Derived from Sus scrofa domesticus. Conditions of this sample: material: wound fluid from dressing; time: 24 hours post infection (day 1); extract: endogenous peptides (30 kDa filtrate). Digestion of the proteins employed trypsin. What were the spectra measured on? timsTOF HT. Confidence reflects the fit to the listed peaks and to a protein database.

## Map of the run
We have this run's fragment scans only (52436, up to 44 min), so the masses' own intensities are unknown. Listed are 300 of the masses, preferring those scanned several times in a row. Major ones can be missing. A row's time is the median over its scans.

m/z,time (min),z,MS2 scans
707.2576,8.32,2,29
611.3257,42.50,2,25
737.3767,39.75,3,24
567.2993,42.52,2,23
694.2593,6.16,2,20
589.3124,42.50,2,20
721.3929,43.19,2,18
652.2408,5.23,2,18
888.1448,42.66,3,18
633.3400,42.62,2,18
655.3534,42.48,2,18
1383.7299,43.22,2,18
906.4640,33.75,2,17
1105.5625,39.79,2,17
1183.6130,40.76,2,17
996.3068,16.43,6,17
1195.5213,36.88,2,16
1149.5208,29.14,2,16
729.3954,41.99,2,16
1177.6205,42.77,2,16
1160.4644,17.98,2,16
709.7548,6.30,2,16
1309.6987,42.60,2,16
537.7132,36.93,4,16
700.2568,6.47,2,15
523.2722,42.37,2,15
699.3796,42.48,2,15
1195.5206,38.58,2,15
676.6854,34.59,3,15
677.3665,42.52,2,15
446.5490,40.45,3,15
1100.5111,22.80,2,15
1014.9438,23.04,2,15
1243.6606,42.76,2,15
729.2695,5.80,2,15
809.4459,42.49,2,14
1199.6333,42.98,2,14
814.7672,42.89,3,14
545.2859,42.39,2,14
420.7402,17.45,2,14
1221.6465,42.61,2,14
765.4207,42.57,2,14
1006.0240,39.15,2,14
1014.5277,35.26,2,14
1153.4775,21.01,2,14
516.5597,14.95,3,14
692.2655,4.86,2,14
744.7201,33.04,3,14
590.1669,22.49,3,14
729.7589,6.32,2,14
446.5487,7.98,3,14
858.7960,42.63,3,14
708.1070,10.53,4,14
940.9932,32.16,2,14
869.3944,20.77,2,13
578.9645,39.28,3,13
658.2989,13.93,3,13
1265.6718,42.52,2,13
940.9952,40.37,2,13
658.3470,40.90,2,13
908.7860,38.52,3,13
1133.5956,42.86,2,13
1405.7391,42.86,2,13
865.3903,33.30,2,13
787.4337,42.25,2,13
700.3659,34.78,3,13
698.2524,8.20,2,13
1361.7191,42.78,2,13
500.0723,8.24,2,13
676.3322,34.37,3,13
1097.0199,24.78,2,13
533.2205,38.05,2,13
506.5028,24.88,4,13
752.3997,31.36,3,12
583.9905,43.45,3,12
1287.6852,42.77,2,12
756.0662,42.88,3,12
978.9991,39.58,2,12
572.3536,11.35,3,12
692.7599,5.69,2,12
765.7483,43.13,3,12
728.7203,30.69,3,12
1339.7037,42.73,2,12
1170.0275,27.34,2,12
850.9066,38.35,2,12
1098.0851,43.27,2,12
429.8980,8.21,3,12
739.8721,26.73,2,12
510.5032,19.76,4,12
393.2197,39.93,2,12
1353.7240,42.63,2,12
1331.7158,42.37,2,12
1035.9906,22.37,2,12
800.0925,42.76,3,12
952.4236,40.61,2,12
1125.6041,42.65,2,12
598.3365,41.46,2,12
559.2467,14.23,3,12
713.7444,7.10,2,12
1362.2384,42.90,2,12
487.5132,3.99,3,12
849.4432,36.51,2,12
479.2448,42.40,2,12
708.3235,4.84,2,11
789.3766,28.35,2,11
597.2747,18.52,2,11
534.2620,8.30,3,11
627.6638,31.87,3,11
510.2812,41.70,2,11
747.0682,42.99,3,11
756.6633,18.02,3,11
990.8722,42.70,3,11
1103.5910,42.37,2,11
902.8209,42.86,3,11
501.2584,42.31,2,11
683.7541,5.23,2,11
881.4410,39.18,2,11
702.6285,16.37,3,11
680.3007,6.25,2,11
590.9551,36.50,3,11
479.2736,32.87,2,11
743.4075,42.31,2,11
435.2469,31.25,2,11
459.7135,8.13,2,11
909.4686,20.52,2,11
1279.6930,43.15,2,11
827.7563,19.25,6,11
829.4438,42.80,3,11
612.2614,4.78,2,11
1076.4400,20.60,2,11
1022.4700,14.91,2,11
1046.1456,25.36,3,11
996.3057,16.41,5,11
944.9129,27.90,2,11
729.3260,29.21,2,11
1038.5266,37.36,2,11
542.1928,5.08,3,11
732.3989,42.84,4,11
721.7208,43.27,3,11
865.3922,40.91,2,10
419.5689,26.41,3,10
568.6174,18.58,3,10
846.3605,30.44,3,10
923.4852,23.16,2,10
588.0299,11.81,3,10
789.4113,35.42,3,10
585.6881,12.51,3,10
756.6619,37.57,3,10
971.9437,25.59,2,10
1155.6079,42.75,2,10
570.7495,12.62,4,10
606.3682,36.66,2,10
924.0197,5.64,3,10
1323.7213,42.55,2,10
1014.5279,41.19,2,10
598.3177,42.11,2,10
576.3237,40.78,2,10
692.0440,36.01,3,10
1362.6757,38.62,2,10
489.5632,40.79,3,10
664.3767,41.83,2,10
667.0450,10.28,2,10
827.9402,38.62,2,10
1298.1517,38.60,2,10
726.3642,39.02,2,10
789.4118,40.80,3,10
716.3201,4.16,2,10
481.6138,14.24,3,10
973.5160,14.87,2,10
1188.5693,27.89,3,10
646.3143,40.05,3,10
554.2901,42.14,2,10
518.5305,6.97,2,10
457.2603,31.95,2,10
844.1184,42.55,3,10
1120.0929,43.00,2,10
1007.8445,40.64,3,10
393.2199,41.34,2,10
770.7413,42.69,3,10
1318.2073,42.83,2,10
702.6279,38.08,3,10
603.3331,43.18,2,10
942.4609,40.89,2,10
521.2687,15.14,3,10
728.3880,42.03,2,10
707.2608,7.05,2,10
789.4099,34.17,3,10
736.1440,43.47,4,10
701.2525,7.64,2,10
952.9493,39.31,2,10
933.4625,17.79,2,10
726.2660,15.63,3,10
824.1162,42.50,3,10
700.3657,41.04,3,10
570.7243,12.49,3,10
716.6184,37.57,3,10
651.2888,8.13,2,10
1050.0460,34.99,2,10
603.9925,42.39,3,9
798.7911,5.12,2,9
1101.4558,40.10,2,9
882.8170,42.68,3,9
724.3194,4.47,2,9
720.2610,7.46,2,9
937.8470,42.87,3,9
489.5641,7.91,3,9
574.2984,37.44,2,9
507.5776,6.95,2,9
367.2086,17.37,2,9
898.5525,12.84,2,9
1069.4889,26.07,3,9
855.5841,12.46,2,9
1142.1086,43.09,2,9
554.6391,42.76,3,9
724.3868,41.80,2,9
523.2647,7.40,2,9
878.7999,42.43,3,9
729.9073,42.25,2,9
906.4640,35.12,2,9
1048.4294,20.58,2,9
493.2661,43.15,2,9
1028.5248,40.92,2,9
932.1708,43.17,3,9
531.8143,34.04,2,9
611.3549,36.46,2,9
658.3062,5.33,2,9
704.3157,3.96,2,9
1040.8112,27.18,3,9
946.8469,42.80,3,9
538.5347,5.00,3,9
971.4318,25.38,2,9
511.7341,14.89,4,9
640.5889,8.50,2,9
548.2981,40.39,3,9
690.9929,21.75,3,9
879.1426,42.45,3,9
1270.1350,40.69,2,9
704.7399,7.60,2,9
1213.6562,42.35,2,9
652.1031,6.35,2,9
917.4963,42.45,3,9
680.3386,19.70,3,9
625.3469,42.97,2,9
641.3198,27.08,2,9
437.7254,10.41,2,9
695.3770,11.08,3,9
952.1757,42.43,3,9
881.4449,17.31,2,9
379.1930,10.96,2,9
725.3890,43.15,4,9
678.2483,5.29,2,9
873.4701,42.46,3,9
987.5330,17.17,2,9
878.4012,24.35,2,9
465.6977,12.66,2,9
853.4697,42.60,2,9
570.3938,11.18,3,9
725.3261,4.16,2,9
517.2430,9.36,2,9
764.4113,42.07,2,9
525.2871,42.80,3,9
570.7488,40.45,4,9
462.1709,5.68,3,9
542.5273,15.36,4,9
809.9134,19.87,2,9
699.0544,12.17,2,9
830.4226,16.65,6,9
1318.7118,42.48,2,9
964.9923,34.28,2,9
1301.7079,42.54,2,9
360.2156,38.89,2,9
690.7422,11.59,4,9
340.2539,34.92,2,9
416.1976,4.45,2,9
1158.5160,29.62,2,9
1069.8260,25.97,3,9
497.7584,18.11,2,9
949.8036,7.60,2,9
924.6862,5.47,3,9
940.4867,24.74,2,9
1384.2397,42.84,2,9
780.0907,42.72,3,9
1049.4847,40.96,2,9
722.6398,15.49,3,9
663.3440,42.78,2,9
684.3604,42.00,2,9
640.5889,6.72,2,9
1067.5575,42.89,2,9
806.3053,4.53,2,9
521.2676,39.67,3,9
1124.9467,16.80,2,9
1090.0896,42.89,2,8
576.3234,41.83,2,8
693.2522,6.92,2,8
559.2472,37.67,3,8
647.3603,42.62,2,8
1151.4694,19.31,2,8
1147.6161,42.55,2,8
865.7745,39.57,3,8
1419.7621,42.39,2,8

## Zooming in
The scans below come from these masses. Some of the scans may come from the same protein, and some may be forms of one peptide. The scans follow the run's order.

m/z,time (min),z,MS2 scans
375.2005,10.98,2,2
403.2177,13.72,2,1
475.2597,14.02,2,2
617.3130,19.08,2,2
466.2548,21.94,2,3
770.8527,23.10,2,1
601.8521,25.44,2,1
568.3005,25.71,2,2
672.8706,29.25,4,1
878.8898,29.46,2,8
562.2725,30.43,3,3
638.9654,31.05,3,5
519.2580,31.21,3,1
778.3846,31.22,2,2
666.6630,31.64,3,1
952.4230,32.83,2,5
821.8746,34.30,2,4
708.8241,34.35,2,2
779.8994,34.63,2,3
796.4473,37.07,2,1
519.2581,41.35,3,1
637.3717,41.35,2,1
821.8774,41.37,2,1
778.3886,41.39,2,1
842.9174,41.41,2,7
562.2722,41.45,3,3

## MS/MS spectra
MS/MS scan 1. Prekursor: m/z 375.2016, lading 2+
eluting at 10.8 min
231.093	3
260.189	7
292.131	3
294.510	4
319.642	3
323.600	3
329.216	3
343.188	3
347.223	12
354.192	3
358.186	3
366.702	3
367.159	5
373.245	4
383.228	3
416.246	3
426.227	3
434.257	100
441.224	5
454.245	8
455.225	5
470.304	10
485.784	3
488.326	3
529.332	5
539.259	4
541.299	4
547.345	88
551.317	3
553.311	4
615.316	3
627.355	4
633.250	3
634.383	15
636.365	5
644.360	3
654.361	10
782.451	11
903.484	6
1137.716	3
What each peak is: 347.22 is y3 | 434.26 is y4 | 547.35 is y5 | 634.38 is y6 | 329.22 is y3-H2O | 416.25 is y4-H2O | 529.33 is y5-H2O
Plausible peptides:
#1 DSISSLK (confidence 95%)
Source protein: Apolipoprotein C-III (APOC3, P27917)

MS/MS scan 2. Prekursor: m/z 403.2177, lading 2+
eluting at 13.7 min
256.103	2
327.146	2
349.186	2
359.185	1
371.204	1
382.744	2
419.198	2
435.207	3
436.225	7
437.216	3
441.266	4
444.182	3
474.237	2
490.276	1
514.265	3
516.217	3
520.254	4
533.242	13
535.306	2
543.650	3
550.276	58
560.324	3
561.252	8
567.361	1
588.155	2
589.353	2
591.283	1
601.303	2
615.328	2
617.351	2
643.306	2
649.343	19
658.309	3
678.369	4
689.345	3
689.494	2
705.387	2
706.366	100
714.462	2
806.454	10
What each peak is: 436.23 is y4 | 550.28 is y5 | 649.34 is y6 | 706.37 is y7 | 419.20 is y4-NH3 | 533.24 is y5-NH3 | 689.35 is y7-NH3
Plausible peptides:
#1 VGVNGFGR (confidence 85%)

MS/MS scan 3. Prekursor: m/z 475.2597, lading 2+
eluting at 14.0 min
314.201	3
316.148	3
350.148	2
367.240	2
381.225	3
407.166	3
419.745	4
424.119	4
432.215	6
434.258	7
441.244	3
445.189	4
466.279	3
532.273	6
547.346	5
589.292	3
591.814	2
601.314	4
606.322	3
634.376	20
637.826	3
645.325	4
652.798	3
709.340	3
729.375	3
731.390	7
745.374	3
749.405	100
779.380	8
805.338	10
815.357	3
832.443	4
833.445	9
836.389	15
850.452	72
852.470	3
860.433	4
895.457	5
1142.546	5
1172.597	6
Against scan 1, the neutral mass is about 200.12 Da heavier. Recurring here: scan 1's y4, y5 and y6.
What each peak is: 434.26 is y4 | 547.35 is y5 | 634.38 is y6 | 749.41 is y7 | 850.45 is y8 | 316.15 is b3 | 731.39 is y7-H2O | 832.44 is y8-H2O
Plausible peptides:
#1 VTDSISSLK (confidence 99%)
Source protein: Apolipoprotein C-III (APOC3, P27917)

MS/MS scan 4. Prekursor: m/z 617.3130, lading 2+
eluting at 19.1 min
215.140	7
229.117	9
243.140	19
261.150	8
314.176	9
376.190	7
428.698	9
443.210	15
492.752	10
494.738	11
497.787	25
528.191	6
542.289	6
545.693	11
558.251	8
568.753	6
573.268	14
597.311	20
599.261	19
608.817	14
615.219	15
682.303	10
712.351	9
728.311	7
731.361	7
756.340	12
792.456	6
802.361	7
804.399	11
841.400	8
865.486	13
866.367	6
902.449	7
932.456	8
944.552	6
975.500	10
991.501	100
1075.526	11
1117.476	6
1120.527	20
What each peak is: 991.50 is y9 | 1120.53 is y10 | 243.14 is b2 | 314.18 is b3 | 443.21 is b4 | 558.25 is b5 | 902.45 is y8-H2O | 728.31 is b7-H2O | 841.40 is b8-H2O | 215.14 is a2 | 608.82 is prec-NH3++
Plausible peptides:
#1 IEAEDTSLLDK (confidence 99%)
Source protein: Apolipoprotein C-III (APOC3, P27917)

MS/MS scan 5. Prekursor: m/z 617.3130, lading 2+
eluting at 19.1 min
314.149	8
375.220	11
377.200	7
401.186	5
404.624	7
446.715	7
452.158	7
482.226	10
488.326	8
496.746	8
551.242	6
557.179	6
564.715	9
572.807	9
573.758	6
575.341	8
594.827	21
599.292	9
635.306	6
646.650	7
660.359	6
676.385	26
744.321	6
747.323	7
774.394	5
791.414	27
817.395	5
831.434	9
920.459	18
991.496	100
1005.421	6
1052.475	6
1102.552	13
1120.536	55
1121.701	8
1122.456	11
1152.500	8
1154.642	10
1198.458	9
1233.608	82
What each peak is: 375.22 is y3 | 575.34 is y5 | 676.39 is y6 | 791.41 is y7 | 920.46 is y8 | 991.50 is y9 | 1120.54 is y10 | 774.39 is y7-NH3
Plausible peptides:
#1 IEAEDTSLLDK (confidence 99%)
Source protein: Apolipoprotein C-III (APOC3, P27917)

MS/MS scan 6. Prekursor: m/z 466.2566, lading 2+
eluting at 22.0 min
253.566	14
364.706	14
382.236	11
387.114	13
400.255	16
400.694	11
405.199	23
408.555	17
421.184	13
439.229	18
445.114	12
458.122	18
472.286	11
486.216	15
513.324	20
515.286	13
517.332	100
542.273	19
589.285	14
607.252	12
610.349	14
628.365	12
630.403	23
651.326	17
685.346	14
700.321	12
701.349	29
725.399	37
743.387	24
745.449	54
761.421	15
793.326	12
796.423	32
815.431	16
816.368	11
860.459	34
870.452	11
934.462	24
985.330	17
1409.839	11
What each peak is: 517.33 is y5 | 745.45 is y7 | 860.46 is y8 | 486.22 is b5 | 701.35 is b7 | 364.71 is y7-NH3++ | 796.42 is b8-H2O | 400.26 is int(LASK)
Plausible peptides:
#1 ADDLASKIV (confidence 98%)
Source protein: Serpin domain-containing protein (LOC100156325, A0A287BH21)

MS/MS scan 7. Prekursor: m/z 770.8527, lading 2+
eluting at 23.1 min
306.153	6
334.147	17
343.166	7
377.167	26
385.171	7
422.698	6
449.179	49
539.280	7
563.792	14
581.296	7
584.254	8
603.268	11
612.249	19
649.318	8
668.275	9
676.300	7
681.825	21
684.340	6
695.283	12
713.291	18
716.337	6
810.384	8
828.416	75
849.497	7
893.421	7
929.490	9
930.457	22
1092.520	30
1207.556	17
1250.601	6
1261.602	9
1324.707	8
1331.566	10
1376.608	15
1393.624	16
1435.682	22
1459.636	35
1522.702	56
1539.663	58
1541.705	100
What each peak is: 377.17 is y4 | 603.27 is y6 | 828.42 is y8 | 1092.52 is y10 | 1207.56 is y11 | 1393.62 is y12 | 449.18 is b3 | 612.25 is b4 | 713.29 is b5 | 1261.60 is b10 | 810.38 is y8-H2O | 1376.61 is y12-NH3 | 695.28 is b5-H2O | 584.25 is a4
Plausible peptides:
#1 FWDYTPKPEPSSS (confidence 99%)
Source protein: Apolipoprotein C-III (APOC3, P27917)

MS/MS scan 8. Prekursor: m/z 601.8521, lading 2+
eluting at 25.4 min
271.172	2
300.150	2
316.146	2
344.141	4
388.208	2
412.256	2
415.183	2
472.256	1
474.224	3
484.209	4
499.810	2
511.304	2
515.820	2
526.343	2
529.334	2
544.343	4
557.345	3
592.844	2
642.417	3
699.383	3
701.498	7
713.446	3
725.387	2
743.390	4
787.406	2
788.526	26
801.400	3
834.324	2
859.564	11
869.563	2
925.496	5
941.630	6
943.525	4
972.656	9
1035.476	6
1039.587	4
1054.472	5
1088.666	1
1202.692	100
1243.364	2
What each peak is: 701.50 is y6 | 788.53 is y7 | 859.56 is y8 | 972.66 is y9 | 544.34 is y10++ | 344.14 is b3 | 415.18 is b4 | 743.39 is b7 | 943.53 is b9 | 472.26 is b9++ | 484.21 is b5-H2O | 725.39 is b7-H2O | 925.50 is b9-H2O | 1039.59 is b10-NH3 | 316.15 is a3 | 592.84 is prec-H2O++
Plausible peptides:
#1 DDLASKIVTLK (confidence 99%)
Source protein: Serpin domain-containing protein (LOC100156325, A0A287BH21)

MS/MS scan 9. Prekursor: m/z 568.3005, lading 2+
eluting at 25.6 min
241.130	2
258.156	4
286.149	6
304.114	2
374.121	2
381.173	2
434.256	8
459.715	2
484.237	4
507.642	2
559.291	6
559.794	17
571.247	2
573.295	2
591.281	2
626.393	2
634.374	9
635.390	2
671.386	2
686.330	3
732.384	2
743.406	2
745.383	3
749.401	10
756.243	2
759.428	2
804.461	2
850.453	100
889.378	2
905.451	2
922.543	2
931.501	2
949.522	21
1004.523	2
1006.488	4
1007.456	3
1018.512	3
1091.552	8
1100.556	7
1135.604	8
Compared with scan 3, this peptide measures about 186.08 Da heavier. Recurring here: scan 3's y4, y6, y7 and y8.
What each peak is: 434.26 is y4 | 634.37 is y6 | 749.40 is y7 | 850.45 is y8 | 949.52 is y9 | 732.38 is y7-NH3 | 931.50 is y9-H2O | 571.25 is b5-H2O | 258.16 is a2 | 559.29 is prec-H2O++ | 559.79 is prec-NH3++ | 304.11 is int(TDS)
Plausible peptides:
#1 WVTDSISSLK (confidence 99%)
Source protein: Apolipoprotein C-III (APOC3, P27917)

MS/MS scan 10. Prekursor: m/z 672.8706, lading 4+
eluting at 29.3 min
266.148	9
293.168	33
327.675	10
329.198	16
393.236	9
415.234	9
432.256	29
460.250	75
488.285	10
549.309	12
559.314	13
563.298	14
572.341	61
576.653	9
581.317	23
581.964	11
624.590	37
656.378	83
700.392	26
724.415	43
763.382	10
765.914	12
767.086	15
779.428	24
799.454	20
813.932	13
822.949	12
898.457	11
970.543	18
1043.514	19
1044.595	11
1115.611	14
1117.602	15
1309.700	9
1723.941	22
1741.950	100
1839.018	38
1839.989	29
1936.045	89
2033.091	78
What each peak is: 572.34 is y5 | 1115.61 is y10 | 822.95 is y15++ | 1741.95 is y16 | 581.32 is y16+++ | 1839.02 is y17 | 1936.05 is y18 | 2033.09 is y19 | 488.29 is b5 | 656.38 is b7 | 1044.60 is b11 | 549.31 is y10-H2O++ | 765.91 is y14-NH3++ | 813.93 is y15-H2O++ | 1723.94 is y16-H2O | 266.15 is int(PPA)
Plausible peptides:
#1 PVPPPPAPPPPPTFALANTEKPTLNK (confidence 90%)
Source protein: WAS/WASL interacting protein family member 1 (WIPF1, A0A8D0MKJ5)

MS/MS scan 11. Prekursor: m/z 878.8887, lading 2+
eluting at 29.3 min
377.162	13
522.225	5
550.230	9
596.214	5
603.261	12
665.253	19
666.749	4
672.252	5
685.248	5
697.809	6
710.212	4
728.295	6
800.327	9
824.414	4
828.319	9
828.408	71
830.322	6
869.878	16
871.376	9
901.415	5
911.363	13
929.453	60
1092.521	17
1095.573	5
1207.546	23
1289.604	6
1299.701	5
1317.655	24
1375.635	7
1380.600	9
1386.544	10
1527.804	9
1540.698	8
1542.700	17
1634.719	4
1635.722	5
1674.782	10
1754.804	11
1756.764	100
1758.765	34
Relative to scan 7, the neutral mass is about 216.07 Da heavier. The peaks in common include scan 7's y4, y6, y8, y10 and y11. Shifted by that mass: that scan's b3 to 665.25 (b5 here), b4 to 828.32 (b6 here).
What each peak is: 377.16 is y4 | 603.26 is y6 | 828.41 is y8 | 929.45 is y9 | 1092.52 is y10 | 1207.55 is y11 | 1540.70 is y13 | 550.23 is b4 | 665.25 is b5 | 828.32 is b6 | 1380.60 is b11 | 1375.64 is y12-H2O | 911.36 is b7-H2O | 1634.72 is b14-NH3 | 800.33 is a6 | 869.88 is prec-H2O++ | 1756.76 is prec | 1635.72 is b14-NH3 M+1
Plausible peptides:
#1 TDFWDYTPKPEPSSS (confidence 99%)
Source protein: Apolipoprotein C-III (APOC3, P27917)

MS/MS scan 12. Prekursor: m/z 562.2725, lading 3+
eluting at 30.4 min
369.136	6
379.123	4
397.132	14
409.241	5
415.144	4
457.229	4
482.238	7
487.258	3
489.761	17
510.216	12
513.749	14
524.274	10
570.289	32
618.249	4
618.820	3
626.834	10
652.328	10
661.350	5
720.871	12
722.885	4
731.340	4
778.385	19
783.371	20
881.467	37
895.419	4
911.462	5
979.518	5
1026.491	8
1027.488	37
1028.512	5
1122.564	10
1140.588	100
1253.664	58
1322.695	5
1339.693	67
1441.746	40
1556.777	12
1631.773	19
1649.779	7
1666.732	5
What each peak is: 409.24 is y3 | 524.27 is y4 | 652.33 is y5 | 783.37 is y6 | 911.46 is y7 | 1026.49 is y8 | 513.75 is y8++ | 570.29 is y9++ | 626.83 is y10++ | 1339.69 is y11 | 720.87 is y12++ | 778.39 is y13++ | 661.35 is y11-H2O++ | 415.14 is b4-H2O
Plausible peptides:
#1 EDTSLLDKMQDYVK (confidence 99%)
Source protein: Apolipoprotein C-III (APOC3, P27917)

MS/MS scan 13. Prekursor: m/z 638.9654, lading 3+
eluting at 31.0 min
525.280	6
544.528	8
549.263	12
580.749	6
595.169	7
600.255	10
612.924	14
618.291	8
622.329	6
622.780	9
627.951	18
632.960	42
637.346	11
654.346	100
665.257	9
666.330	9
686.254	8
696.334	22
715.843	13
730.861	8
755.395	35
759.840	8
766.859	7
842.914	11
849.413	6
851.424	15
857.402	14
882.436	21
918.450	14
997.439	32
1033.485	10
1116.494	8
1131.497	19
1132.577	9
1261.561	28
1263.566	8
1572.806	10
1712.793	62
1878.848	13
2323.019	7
What each peak is: 654.35 is y6 | 755.40 is y7 | 918.45 is y8 | 1033.49 is y9 | 549.26 is b5 | 696.33 is b6 | 997.44 is b8 | 580.75 is b9++ | 1261.56 is b10 | 1712.79 is b14 | 632.96 is prec-H2O+++
Plausible peptides:
#1 GKFTDFWDYTPKPEPS (confidence 90%)
Source protein: Apolipoprotein C-III (APOC3, P27917)

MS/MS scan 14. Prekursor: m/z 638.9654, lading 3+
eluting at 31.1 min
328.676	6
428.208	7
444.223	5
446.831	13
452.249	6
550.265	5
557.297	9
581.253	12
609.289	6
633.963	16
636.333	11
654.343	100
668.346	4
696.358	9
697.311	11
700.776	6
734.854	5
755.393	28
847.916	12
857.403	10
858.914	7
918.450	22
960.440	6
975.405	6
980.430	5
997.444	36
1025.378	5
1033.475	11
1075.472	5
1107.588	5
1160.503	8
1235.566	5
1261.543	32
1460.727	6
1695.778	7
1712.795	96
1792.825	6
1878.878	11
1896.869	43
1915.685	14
Same precursor as scan 13 and at about the same time. Shared peaks include that scan's b8, b10, b14, y6, y7, y8 and y9.
What each peak is: 557.30 is y5 | 654.34 is y6 | 755.39 is y7 | 918.45 is y8 | 1033.48 is y9 | 997.44 is b8 | 1160.50 is b9 | 1261.54 is b10 | 1712.80 is b14 | 636.33 is y6-H2O | 980.43 is b8-NH3 | 734.85 is b12-H2O++ | 1695.78 is b14-NH3 | 1792.83 is b15-NH3 | 452.25 is int(PKPE)
Plausible peptides:
#1 GKFTDFWDYTPKPEPS (confidence 90%)
Source protein: Apolipoprotein C-III (APOC3, P27917)

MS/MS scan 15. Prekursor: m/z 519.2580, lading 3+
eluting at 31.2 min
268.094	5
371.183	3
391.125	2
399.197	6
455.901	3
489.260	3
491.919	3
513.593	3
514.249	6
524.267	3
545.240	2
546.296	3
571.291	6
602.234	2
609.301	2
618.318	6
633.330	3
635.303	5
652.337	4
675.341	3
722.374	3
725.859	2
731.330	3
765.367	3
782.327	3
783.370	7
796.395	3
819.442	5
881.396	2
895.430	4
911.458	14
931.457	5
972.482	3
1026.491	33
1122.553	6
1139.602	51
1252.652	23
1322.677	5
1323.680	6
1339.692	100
Compared with scan 12, the neutral mass is about 129.04 Da lighter. Shared peaks include scan 12's y4, y5, y6, y7, y8 and y11.
What each peak is: 524.27 is y4 | 652.34 is y5 | 783.37 is y6 | 911.46 is y7 | 1026.49 is y8 | 1252.65 is y10 | 1339.69 is y11 | 635.30 is y5-NH3 | 765.37 is y6-H2O | 1122.55 is y9-NH3 | 618.32 is y10-NH3++ | 1322.68 is y11-NH3 | 513.59 is prec-NH3+++ | 1323.68 is y11-NH3 M+1
Plausible peptides:
#1 DTSLLDKMQDYVK (confidence 99%)
Source protein: Apolipoprotein C-III (APOC3, P27917)

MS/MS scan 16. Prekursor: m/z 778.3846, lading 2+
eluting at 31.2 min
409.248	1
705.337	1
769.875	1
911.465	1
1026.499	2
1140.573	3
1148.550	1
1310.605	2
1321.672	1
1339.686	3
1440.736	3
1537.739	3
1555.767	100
Same neutral mass as scan 15, in a different charge state and at about the same time. Recurring here: that scan's y7, y8 and y11.
What each peak is: 409.25 is y3 | 911.47 is y7 | 1026.50 is y8 | 1339.69 is y11 | 1440.74 is y12 | 1310.61 is b11 | 705.34 is b12++ | 1321.67 is y11-H2O | 769.88 is prec-NH3++ | 1555.77 is prec
Plausible peptides:
#1 DTSLLDKMQDYVK (confidence 90%)
Source protein: Apolipoprotein C-III (APOC3, P27917)

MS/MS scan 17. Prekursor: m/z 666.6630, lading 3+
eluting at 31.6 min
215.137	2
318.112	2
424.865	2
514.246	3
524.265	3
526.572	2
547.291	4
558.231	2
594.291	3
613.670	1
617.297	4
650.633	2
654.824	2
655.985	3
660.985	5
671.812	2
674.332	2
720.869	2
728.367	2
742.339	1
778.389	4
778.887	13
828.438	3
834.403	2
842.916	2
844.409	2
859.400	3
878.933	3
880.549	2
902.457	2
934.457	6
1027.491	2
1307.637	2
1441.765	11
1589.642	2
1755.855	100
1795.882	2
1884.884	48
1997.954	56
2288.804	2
Relative to scan 12, this peptide measures about 313.17 Da heavier. The peaks in common include that scan's y4, y12++ and y13++.
What each peak is: 524.27 is y4 | 720.87 is y12++ | 778.39 is y13++ | 842.92 is y14++ | 1755.86 is y15 | 1884.88 is y16 | 558.23 is b5 | 859.40 is b8 | 834.40 is y14-NH3++ | 215.14 is a2 | 660.99 is prec-NH3+++ | 1997.95 is prec
Plausible peptides:
#1 IEAEDTSLLDKMQDYVK (confidence 85%)
Source protein: Apolipoprotein C-III (APOC3, P27917)

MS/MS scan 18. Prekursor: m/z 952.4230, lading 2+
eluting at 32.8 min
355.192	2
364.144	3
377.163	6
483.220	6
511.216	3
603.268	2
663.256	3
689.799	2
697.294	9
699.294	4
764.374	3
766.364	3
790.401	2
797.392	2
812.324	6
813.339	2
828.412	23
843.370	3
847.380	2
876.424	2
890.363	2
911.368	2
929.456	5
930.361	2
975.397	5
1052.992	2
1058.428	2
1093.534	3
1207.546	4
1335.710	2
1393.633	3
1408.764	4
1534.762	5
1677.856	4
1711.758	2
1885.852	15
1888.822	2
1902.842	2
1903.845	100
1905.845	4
Compared with scan 11, this peptide measures about 147.07 Da heavier. The peaks in common include scan 11's y4, y6, y8, y9 and y11. Shifted by that mass: that scan's b4 to 697.29 (b5 here), b5 to 812.32 (b6 here), b6 to 975.40 (b7 here).
What each peak is: 377.16 is y4 | 603.27 is y6 | 828.41 is y8 | 929.46 is y9 | 1207.55 is y11 | 1393.63 is y12 | 364.14 is b3 | 511.22 is b4 | 697.29 is b5 | 812.32 is b6 | 975.40 is b7 | 1711.76 is b14 | 1058.43 is b8-H2O | 847.38 is b14-H2O++ | 483.22 is a4 | 1903.85 is prec
Plausible peptides:
#1 FTDFWDYTPKPEPSSS (confidence 99%)
Source protein: Apolipoprotein C-III (APOC3, P27917)

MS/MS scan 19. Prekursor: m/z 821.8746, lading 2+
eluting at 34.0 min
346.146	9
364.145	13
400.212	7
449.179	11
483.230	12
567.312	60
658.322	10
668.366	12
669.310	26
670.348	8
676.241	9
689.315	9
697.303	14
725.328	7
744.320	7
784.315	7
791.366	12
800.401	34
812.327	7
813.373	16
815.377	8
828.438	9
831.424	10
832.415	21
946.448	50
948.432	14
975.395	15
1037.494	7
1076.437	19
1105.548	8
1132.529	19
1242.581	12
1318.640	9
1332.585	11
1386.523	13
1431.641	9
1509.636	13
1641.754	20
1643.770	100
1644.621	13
Relative to scan 18, this peptide measures about 261.10 Da lighter. The peaks in common include scan 18's b3, b5, b6 and b7. Moved by the same mass: that scan's y8 to 567.31 (y5 here), y9 to 668.37 (y6 here), y11 to 946.45 (y8 here), y12 to 1132.53 (y9 here).
What each peak is: 567.31 is y5 | 668.37 is y6 | 831.42 is y7 | 946.45 is y8 | 1132.53 is y9 | 364.15 is b3 | 697.30 is b5 | 812.33 is b6 | 975.40 is b7 | 1076.44 is b8 | 689.32 is y11-NH3++ | 346.15 is b3-H2O | 813.37 is prec-NH3++ | 449.18 is int(DFW)
Plausible peptides:
#1 FTDFWDYTPKPEP (confidence 99%)
Source protein: Apolipoprotein C-III (APOC3, P27917)

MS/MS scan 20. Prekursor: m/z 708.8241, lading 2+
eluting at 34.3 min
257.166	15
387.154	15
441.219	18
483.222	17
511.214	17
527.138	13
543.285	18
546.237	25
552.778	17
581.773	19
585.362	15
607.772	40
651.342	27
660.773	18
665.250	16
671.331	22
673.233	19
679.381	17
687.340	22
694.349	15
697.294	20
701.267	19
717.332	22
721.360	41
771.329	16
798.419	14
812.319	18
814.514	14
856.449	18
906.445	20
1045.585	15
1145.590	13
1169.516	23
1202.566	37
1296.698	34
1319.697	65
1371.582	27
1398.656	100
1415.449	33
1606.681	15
What each peak is: 906.45 is y7 | 511.21 is b4 | 697.29 is b5 | 812.32 is b6 | 483.22 is a4
Plausible peptides:
#1 FTDFWDYTPKP (confidence 40%)
Source protein: Apolipoprotein C-III (APOC3, P27917), if the peptide is right

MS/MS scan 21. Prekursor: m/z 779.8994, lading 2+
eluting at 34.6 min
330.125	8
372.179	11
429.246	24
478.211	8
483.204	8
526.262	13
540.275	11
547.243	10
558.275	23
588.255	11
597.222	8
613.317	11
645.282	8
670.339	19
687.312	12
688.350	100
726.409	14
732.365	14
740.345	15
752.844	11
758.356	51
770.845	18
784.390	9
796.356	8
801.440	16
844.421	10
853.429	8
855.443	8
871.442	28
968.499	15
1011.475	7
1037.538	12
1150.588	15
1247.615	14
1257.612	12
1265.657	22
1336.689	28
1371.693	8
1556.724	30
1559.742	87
What each peak is: 478.21 is y5 | 688.35 is y7 | 801.44 is y8 | 558.28 is b5 | 687.31 is b6 | 758.36 is b7 | 871.44 is b8 | 968.50 is b9 | 670.34 is y7-H2O | 540.28 is b5-H2O | 740.35 is b7-H2O | 853.43 is b8-H2O | 1265.66 is b12-H2O | 1336.69 is b13-H2O | 372.18 is int(ELE) | 613.32 is int(PLTTAE)
Plausible peptides:
#1 SVELEEALPLTTAEG (confidence 90%)
Source protein: H1.10 linker histone (H1-10, A0A4X1TWR8)

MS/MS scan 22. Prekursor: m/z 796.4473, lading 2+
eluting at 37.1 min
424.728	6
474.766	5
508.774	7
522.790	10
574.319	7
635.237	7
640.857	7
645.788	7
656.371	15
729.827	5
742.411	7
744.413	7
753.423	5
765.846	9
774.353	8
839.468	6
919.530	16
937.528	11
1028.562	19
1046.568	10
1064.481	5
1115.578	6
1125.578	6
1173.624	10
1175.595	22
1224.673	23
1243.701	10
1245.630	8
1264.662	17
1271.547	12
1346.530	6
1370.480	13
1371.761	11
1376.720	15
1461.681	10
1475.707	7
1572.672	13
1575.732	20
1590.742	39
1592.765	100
What each peak is: 742.41 is y7 | 839.47 is y8 | 656.37 is b7 | 753.42 is b8 | 1224.67 is b13-H2O | 1371.76 is b14-H2O
Plausible peptides:
#1 PVPPPPAPPPPPTFAL (confidence 60%)
Source protein: WAS/WASL interacting protein family member 1 (WIPF1, A0A8D0MKJ5), if the peptide is right

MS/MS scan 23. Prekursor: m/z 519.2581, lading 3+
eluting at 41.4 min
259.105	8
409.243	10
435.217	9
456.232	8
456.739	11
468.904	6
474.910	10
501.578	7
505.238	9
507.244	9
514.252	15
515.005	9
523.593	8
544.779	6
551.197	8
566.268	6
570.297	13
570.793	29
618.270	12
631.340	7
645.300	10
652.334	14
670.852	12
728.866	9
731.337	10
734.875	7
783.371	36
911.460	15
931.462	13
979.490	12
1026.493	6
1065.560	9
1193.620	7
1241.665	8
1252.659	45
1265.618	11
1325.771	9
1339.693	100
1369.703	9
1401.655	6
Same precursor as scan 15, but 10 min later. The peaks in common include that scan's y5, y6, y7, y8, y10 and y11.
What each peak is: 409.24 is y3 | 652.33 is y5 | 783.37 is y6 | 911.46 is y7 | 456.23 is y7++ | 1026.49 is y8 | 570.30 is y9++ | 1252.66 is y10 | 1339.69 is y11 | 645.30 is b6 | 507.24 is y4-NH3 | 505.24 is y8-NH3++
Plausible peptides:
#1 DTSLLDKMQDYVK (confidence 99%)
Source protein: Apolipoprotein C-III (APOC3, P27917)

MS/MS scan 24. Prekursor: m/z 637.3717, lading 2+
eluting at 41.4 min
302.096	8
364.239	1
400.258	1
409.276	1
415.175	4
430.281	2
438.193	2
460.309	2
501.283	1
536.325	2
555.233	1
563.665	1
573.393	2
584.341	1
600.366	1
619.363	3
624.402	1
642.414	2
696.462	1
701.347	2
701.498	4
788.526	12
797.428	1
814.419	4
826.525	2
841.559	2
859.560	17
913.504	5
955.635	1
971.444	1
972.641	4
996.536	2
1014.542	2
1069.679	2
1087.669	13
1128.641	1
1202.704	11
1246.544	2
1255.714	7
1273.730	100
Compared with scan 8, the neutral mass is about 71.04 Da heavier. Recurring here: scan 8's y6, y7, y8 and y9. Shifted by that mass: scan 8's b3 to 415.18 (b4 here), b7 to 814.42 (b8 here), b9 to 1014.54 (b10 here).
What each peak is: 460.31 is y4 | 573.39 is y5 | 701.50 is y6 | 788.53 is y7 | 859.56 is y8 | 430.28 is y8++ | 972.64 is y9 | 1087.67 is y10 | 1202.70 is y11 | 302.10 is b3 | 415.18 is b4 | 701.35 is b7 | 814.42 is b8 | 913.50 is b9 | 1014.54 is b10 | 841.56 is y8-H2O | 955.64 is y9-NH3 | 1069.68 is y10-H2O | 555.23 is b6-H2O | 996.54 is b10-H2O | 1273.73 is prec
Plausible peptides:
#1 ADDLASKIVTLK (confidence 99%)
Source protein: Serpin domain-containing protein (LOC100156325, A0A287BH21)

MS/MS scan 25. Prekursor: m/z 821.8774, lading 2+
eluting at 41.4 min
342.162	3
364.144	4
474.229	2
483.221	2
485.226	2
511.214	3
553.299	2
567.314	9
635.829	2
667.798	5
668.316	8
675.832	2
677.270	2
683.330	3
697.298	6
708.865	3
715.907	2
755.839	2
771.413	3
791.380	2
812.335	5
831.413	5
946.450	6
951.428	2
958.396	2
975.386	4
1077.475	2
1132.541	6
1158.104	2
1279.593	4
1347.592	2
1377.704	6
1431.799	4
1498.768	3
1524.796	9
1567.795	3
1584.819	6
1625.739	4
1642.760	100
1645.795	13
Same precursor as scan 19, but 7 min later. The peaks in common include scan 19's b3, b5, b6, b7, y5, y7, y8 and y9.
What each peak is: 342.16 is y3 | 567.31 is y5 | 831.41 is y7 | 946.45 is y8 | 1132.54 is y9 | 1279.59 is y10 | 364.14 is b3 | 511.21 is b4 | 697.30 is b5 | 812.34 is b6 | 975.39 is b7 | 755.84 is b12-NH3++ | 483.22 is a4
Plausible peptides:
#1 FTDFWDYTPKPEP (confidence 99%)
Source protein: Apolipoprotein C-III (APOC3, P27917)

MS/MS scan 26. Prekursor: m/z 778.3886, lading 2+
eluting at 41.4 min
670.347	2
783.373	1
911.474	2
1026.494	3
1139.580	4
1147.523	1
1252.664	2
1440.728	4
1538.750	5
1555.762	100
The same precursor as scan 16, but 10 min later. The peaks in common include scan 16's y7, y8 and y12.
What each peak is: 783.37 is y6 | 911.47 is y7 | 1026.49 is y8 | 1139.58 is y9 | 1252.66 is y10 | 670.35 is y11++ | 1440.73 is y12 | 1147.52 is b10 | 1555.76 is prec
Plausible peptides:
#1 DTSLLDKMQDYVK (confidence 90%)
Source protein: Apolipoprotein C-III (APOC3, P27917)

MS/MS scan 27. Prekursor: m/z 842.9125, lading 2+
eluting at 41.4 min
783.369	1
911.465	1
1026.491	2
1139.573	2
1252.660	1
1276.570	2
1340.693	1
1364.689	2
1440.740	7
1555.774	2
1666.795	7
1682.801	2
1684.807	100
The same neutral mass as scan 12, at another charge, but 11 min later. Shared peaks include that scan's y6, y7 and y8.
What each peak is: 783.37 is y6 | 911.47 is y7 | 1026.49 is y8 | 1139.57 is y9 | 1252.66 is y10 | 1440.74 is y12 | 1555.77 is y13 | 1276.57 is b11 | 1684.81 is prec
Plausible peptides:
#1 EDTSLLDKMQDYVK (confidence 90%)
Source protein: Apolipoprotein C-III (APOC3, P27917)

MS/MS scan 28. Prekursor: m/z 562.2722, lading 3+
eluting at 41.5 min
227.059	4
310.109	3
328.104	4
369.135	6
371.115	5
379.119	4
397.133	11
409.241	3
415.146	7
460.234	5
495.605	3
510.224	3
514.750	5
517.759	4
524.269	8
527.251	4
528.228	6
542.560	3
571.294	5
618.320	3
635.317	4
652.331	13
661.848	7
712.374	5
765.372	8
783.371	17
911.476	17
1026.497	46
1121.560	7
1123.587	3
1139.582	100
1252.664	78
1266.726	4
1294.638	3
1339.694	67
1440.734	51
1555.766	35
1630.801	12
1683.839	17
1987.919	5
Same precursor as scan 12, but 11 min later. Shared peaks include scan 12's y3, y4, y5, y6, y7, y8 and y11.
What each peak is: 409.24 is y3 | 524.27 is y4 | 652.33 is y5 | 783.37 is y6 | 911.48 is y7 | 1026.50 is y8 | 1139.58 is y9 | 1252.66 is y10 | 1339.69 is y11 | 1440.73 is y12 | 1555.77 is y13 | 765.37 is y6-H2O | 1121.56 is y9-H2O | 618.32 is y10-NH3++ | 661.85 is y11-NH3++ | 712.37 is y12-NH3++ | 415.15 is b4-H2O | 528.23 is b5-H2O
Plausible peptides:
#1 EDTSLLDKMQDYVK (confidence 99%)
Source protein: Apolipoprotein C-III (APOC3, P27917)

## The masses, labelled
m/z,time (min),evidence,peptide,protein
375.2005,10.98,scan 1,DSISSLK,APOC3
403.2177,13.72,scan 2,VGVNGFGR,-
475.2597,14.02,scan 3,VTDSISSLK,APOC3
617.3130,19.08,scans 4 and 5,IEAEDTSLLDK,APOC3
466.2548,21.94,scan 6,ADDLASKIV,Serpin domain-containing protein (A0A287BH21)
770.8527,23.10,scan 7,FWDYTPKPEPSSS,APOC3
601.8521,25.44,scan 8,DDLASKIVTLK,Serpin domain-containing protein (A0A287BH21)
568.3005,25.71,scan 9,WVTDSISSLK,APOC3
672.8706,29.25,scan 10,PVPPPPAPPPPPTFALANTEKPTLNK,WIPF1
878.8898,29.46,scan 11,TDFWDYTPKPEPSSS,APOC3
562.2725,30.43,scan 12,EDTSLLDKMQDYVK,APOC3
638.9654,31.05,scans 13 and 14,GKFTDFWDYTPKPEPS,APOC3
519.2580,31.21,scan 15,DTSLLDKMQDYVK,APOC3
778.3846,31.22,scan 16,DTSLLDKMQDYVK,APOC3
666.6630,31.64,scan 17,IEAEDTSLLDKMQDYVK,APOC3
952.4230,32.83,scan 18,FTDFWDYTPKPEPSSS,APOC3
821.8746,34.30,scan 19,FTDFWDYTPKPEP,APOC3
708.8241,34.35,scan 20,FTDFWDYTPKP (only a guess),"APOC3, if the peptide is right"
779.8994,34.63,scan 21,SVELEEALPLTTAEG,H1-10
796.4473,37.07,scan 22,PVPPPPAPPPPPTFAL (uncertain),"WIPF1, if the peptide is right"
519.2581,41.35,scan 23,DTSLLDKMQDYVK,APOC3
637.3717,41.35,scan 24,ADDLASKIVTLK,Serpin domain-containing protein (A0A287BH21)
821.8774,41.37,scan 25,FTDFWDYTPKPEP,APOC3
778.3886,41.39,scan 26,DTSLLDKMQDYVK,APOC3
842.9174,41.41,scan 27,EDTSLLDKMQDYVK,APOC3
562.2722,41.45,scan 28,EDTSLLDKMQDYVK,APOC3

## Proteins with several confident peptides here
- Scans 1, 3, 4, 5, 7, 9, 11, 12, 13, 14, 15, 16, 17, 18, 19, 23, 25, 26, 27 and 28: 12 peptides of Apolipoprotein C-III (APOC3, P27917). These scans cover residues 21-37, 62-71 and 79-96 of its 96 residues. Scan 20 may belong here too.
- Scans 6, 8 and 24: 3 peptides of Serpin domain-containing protein (LOC100156325, A0A287BH21). These scans cover residues 78-89 of its 473 residues.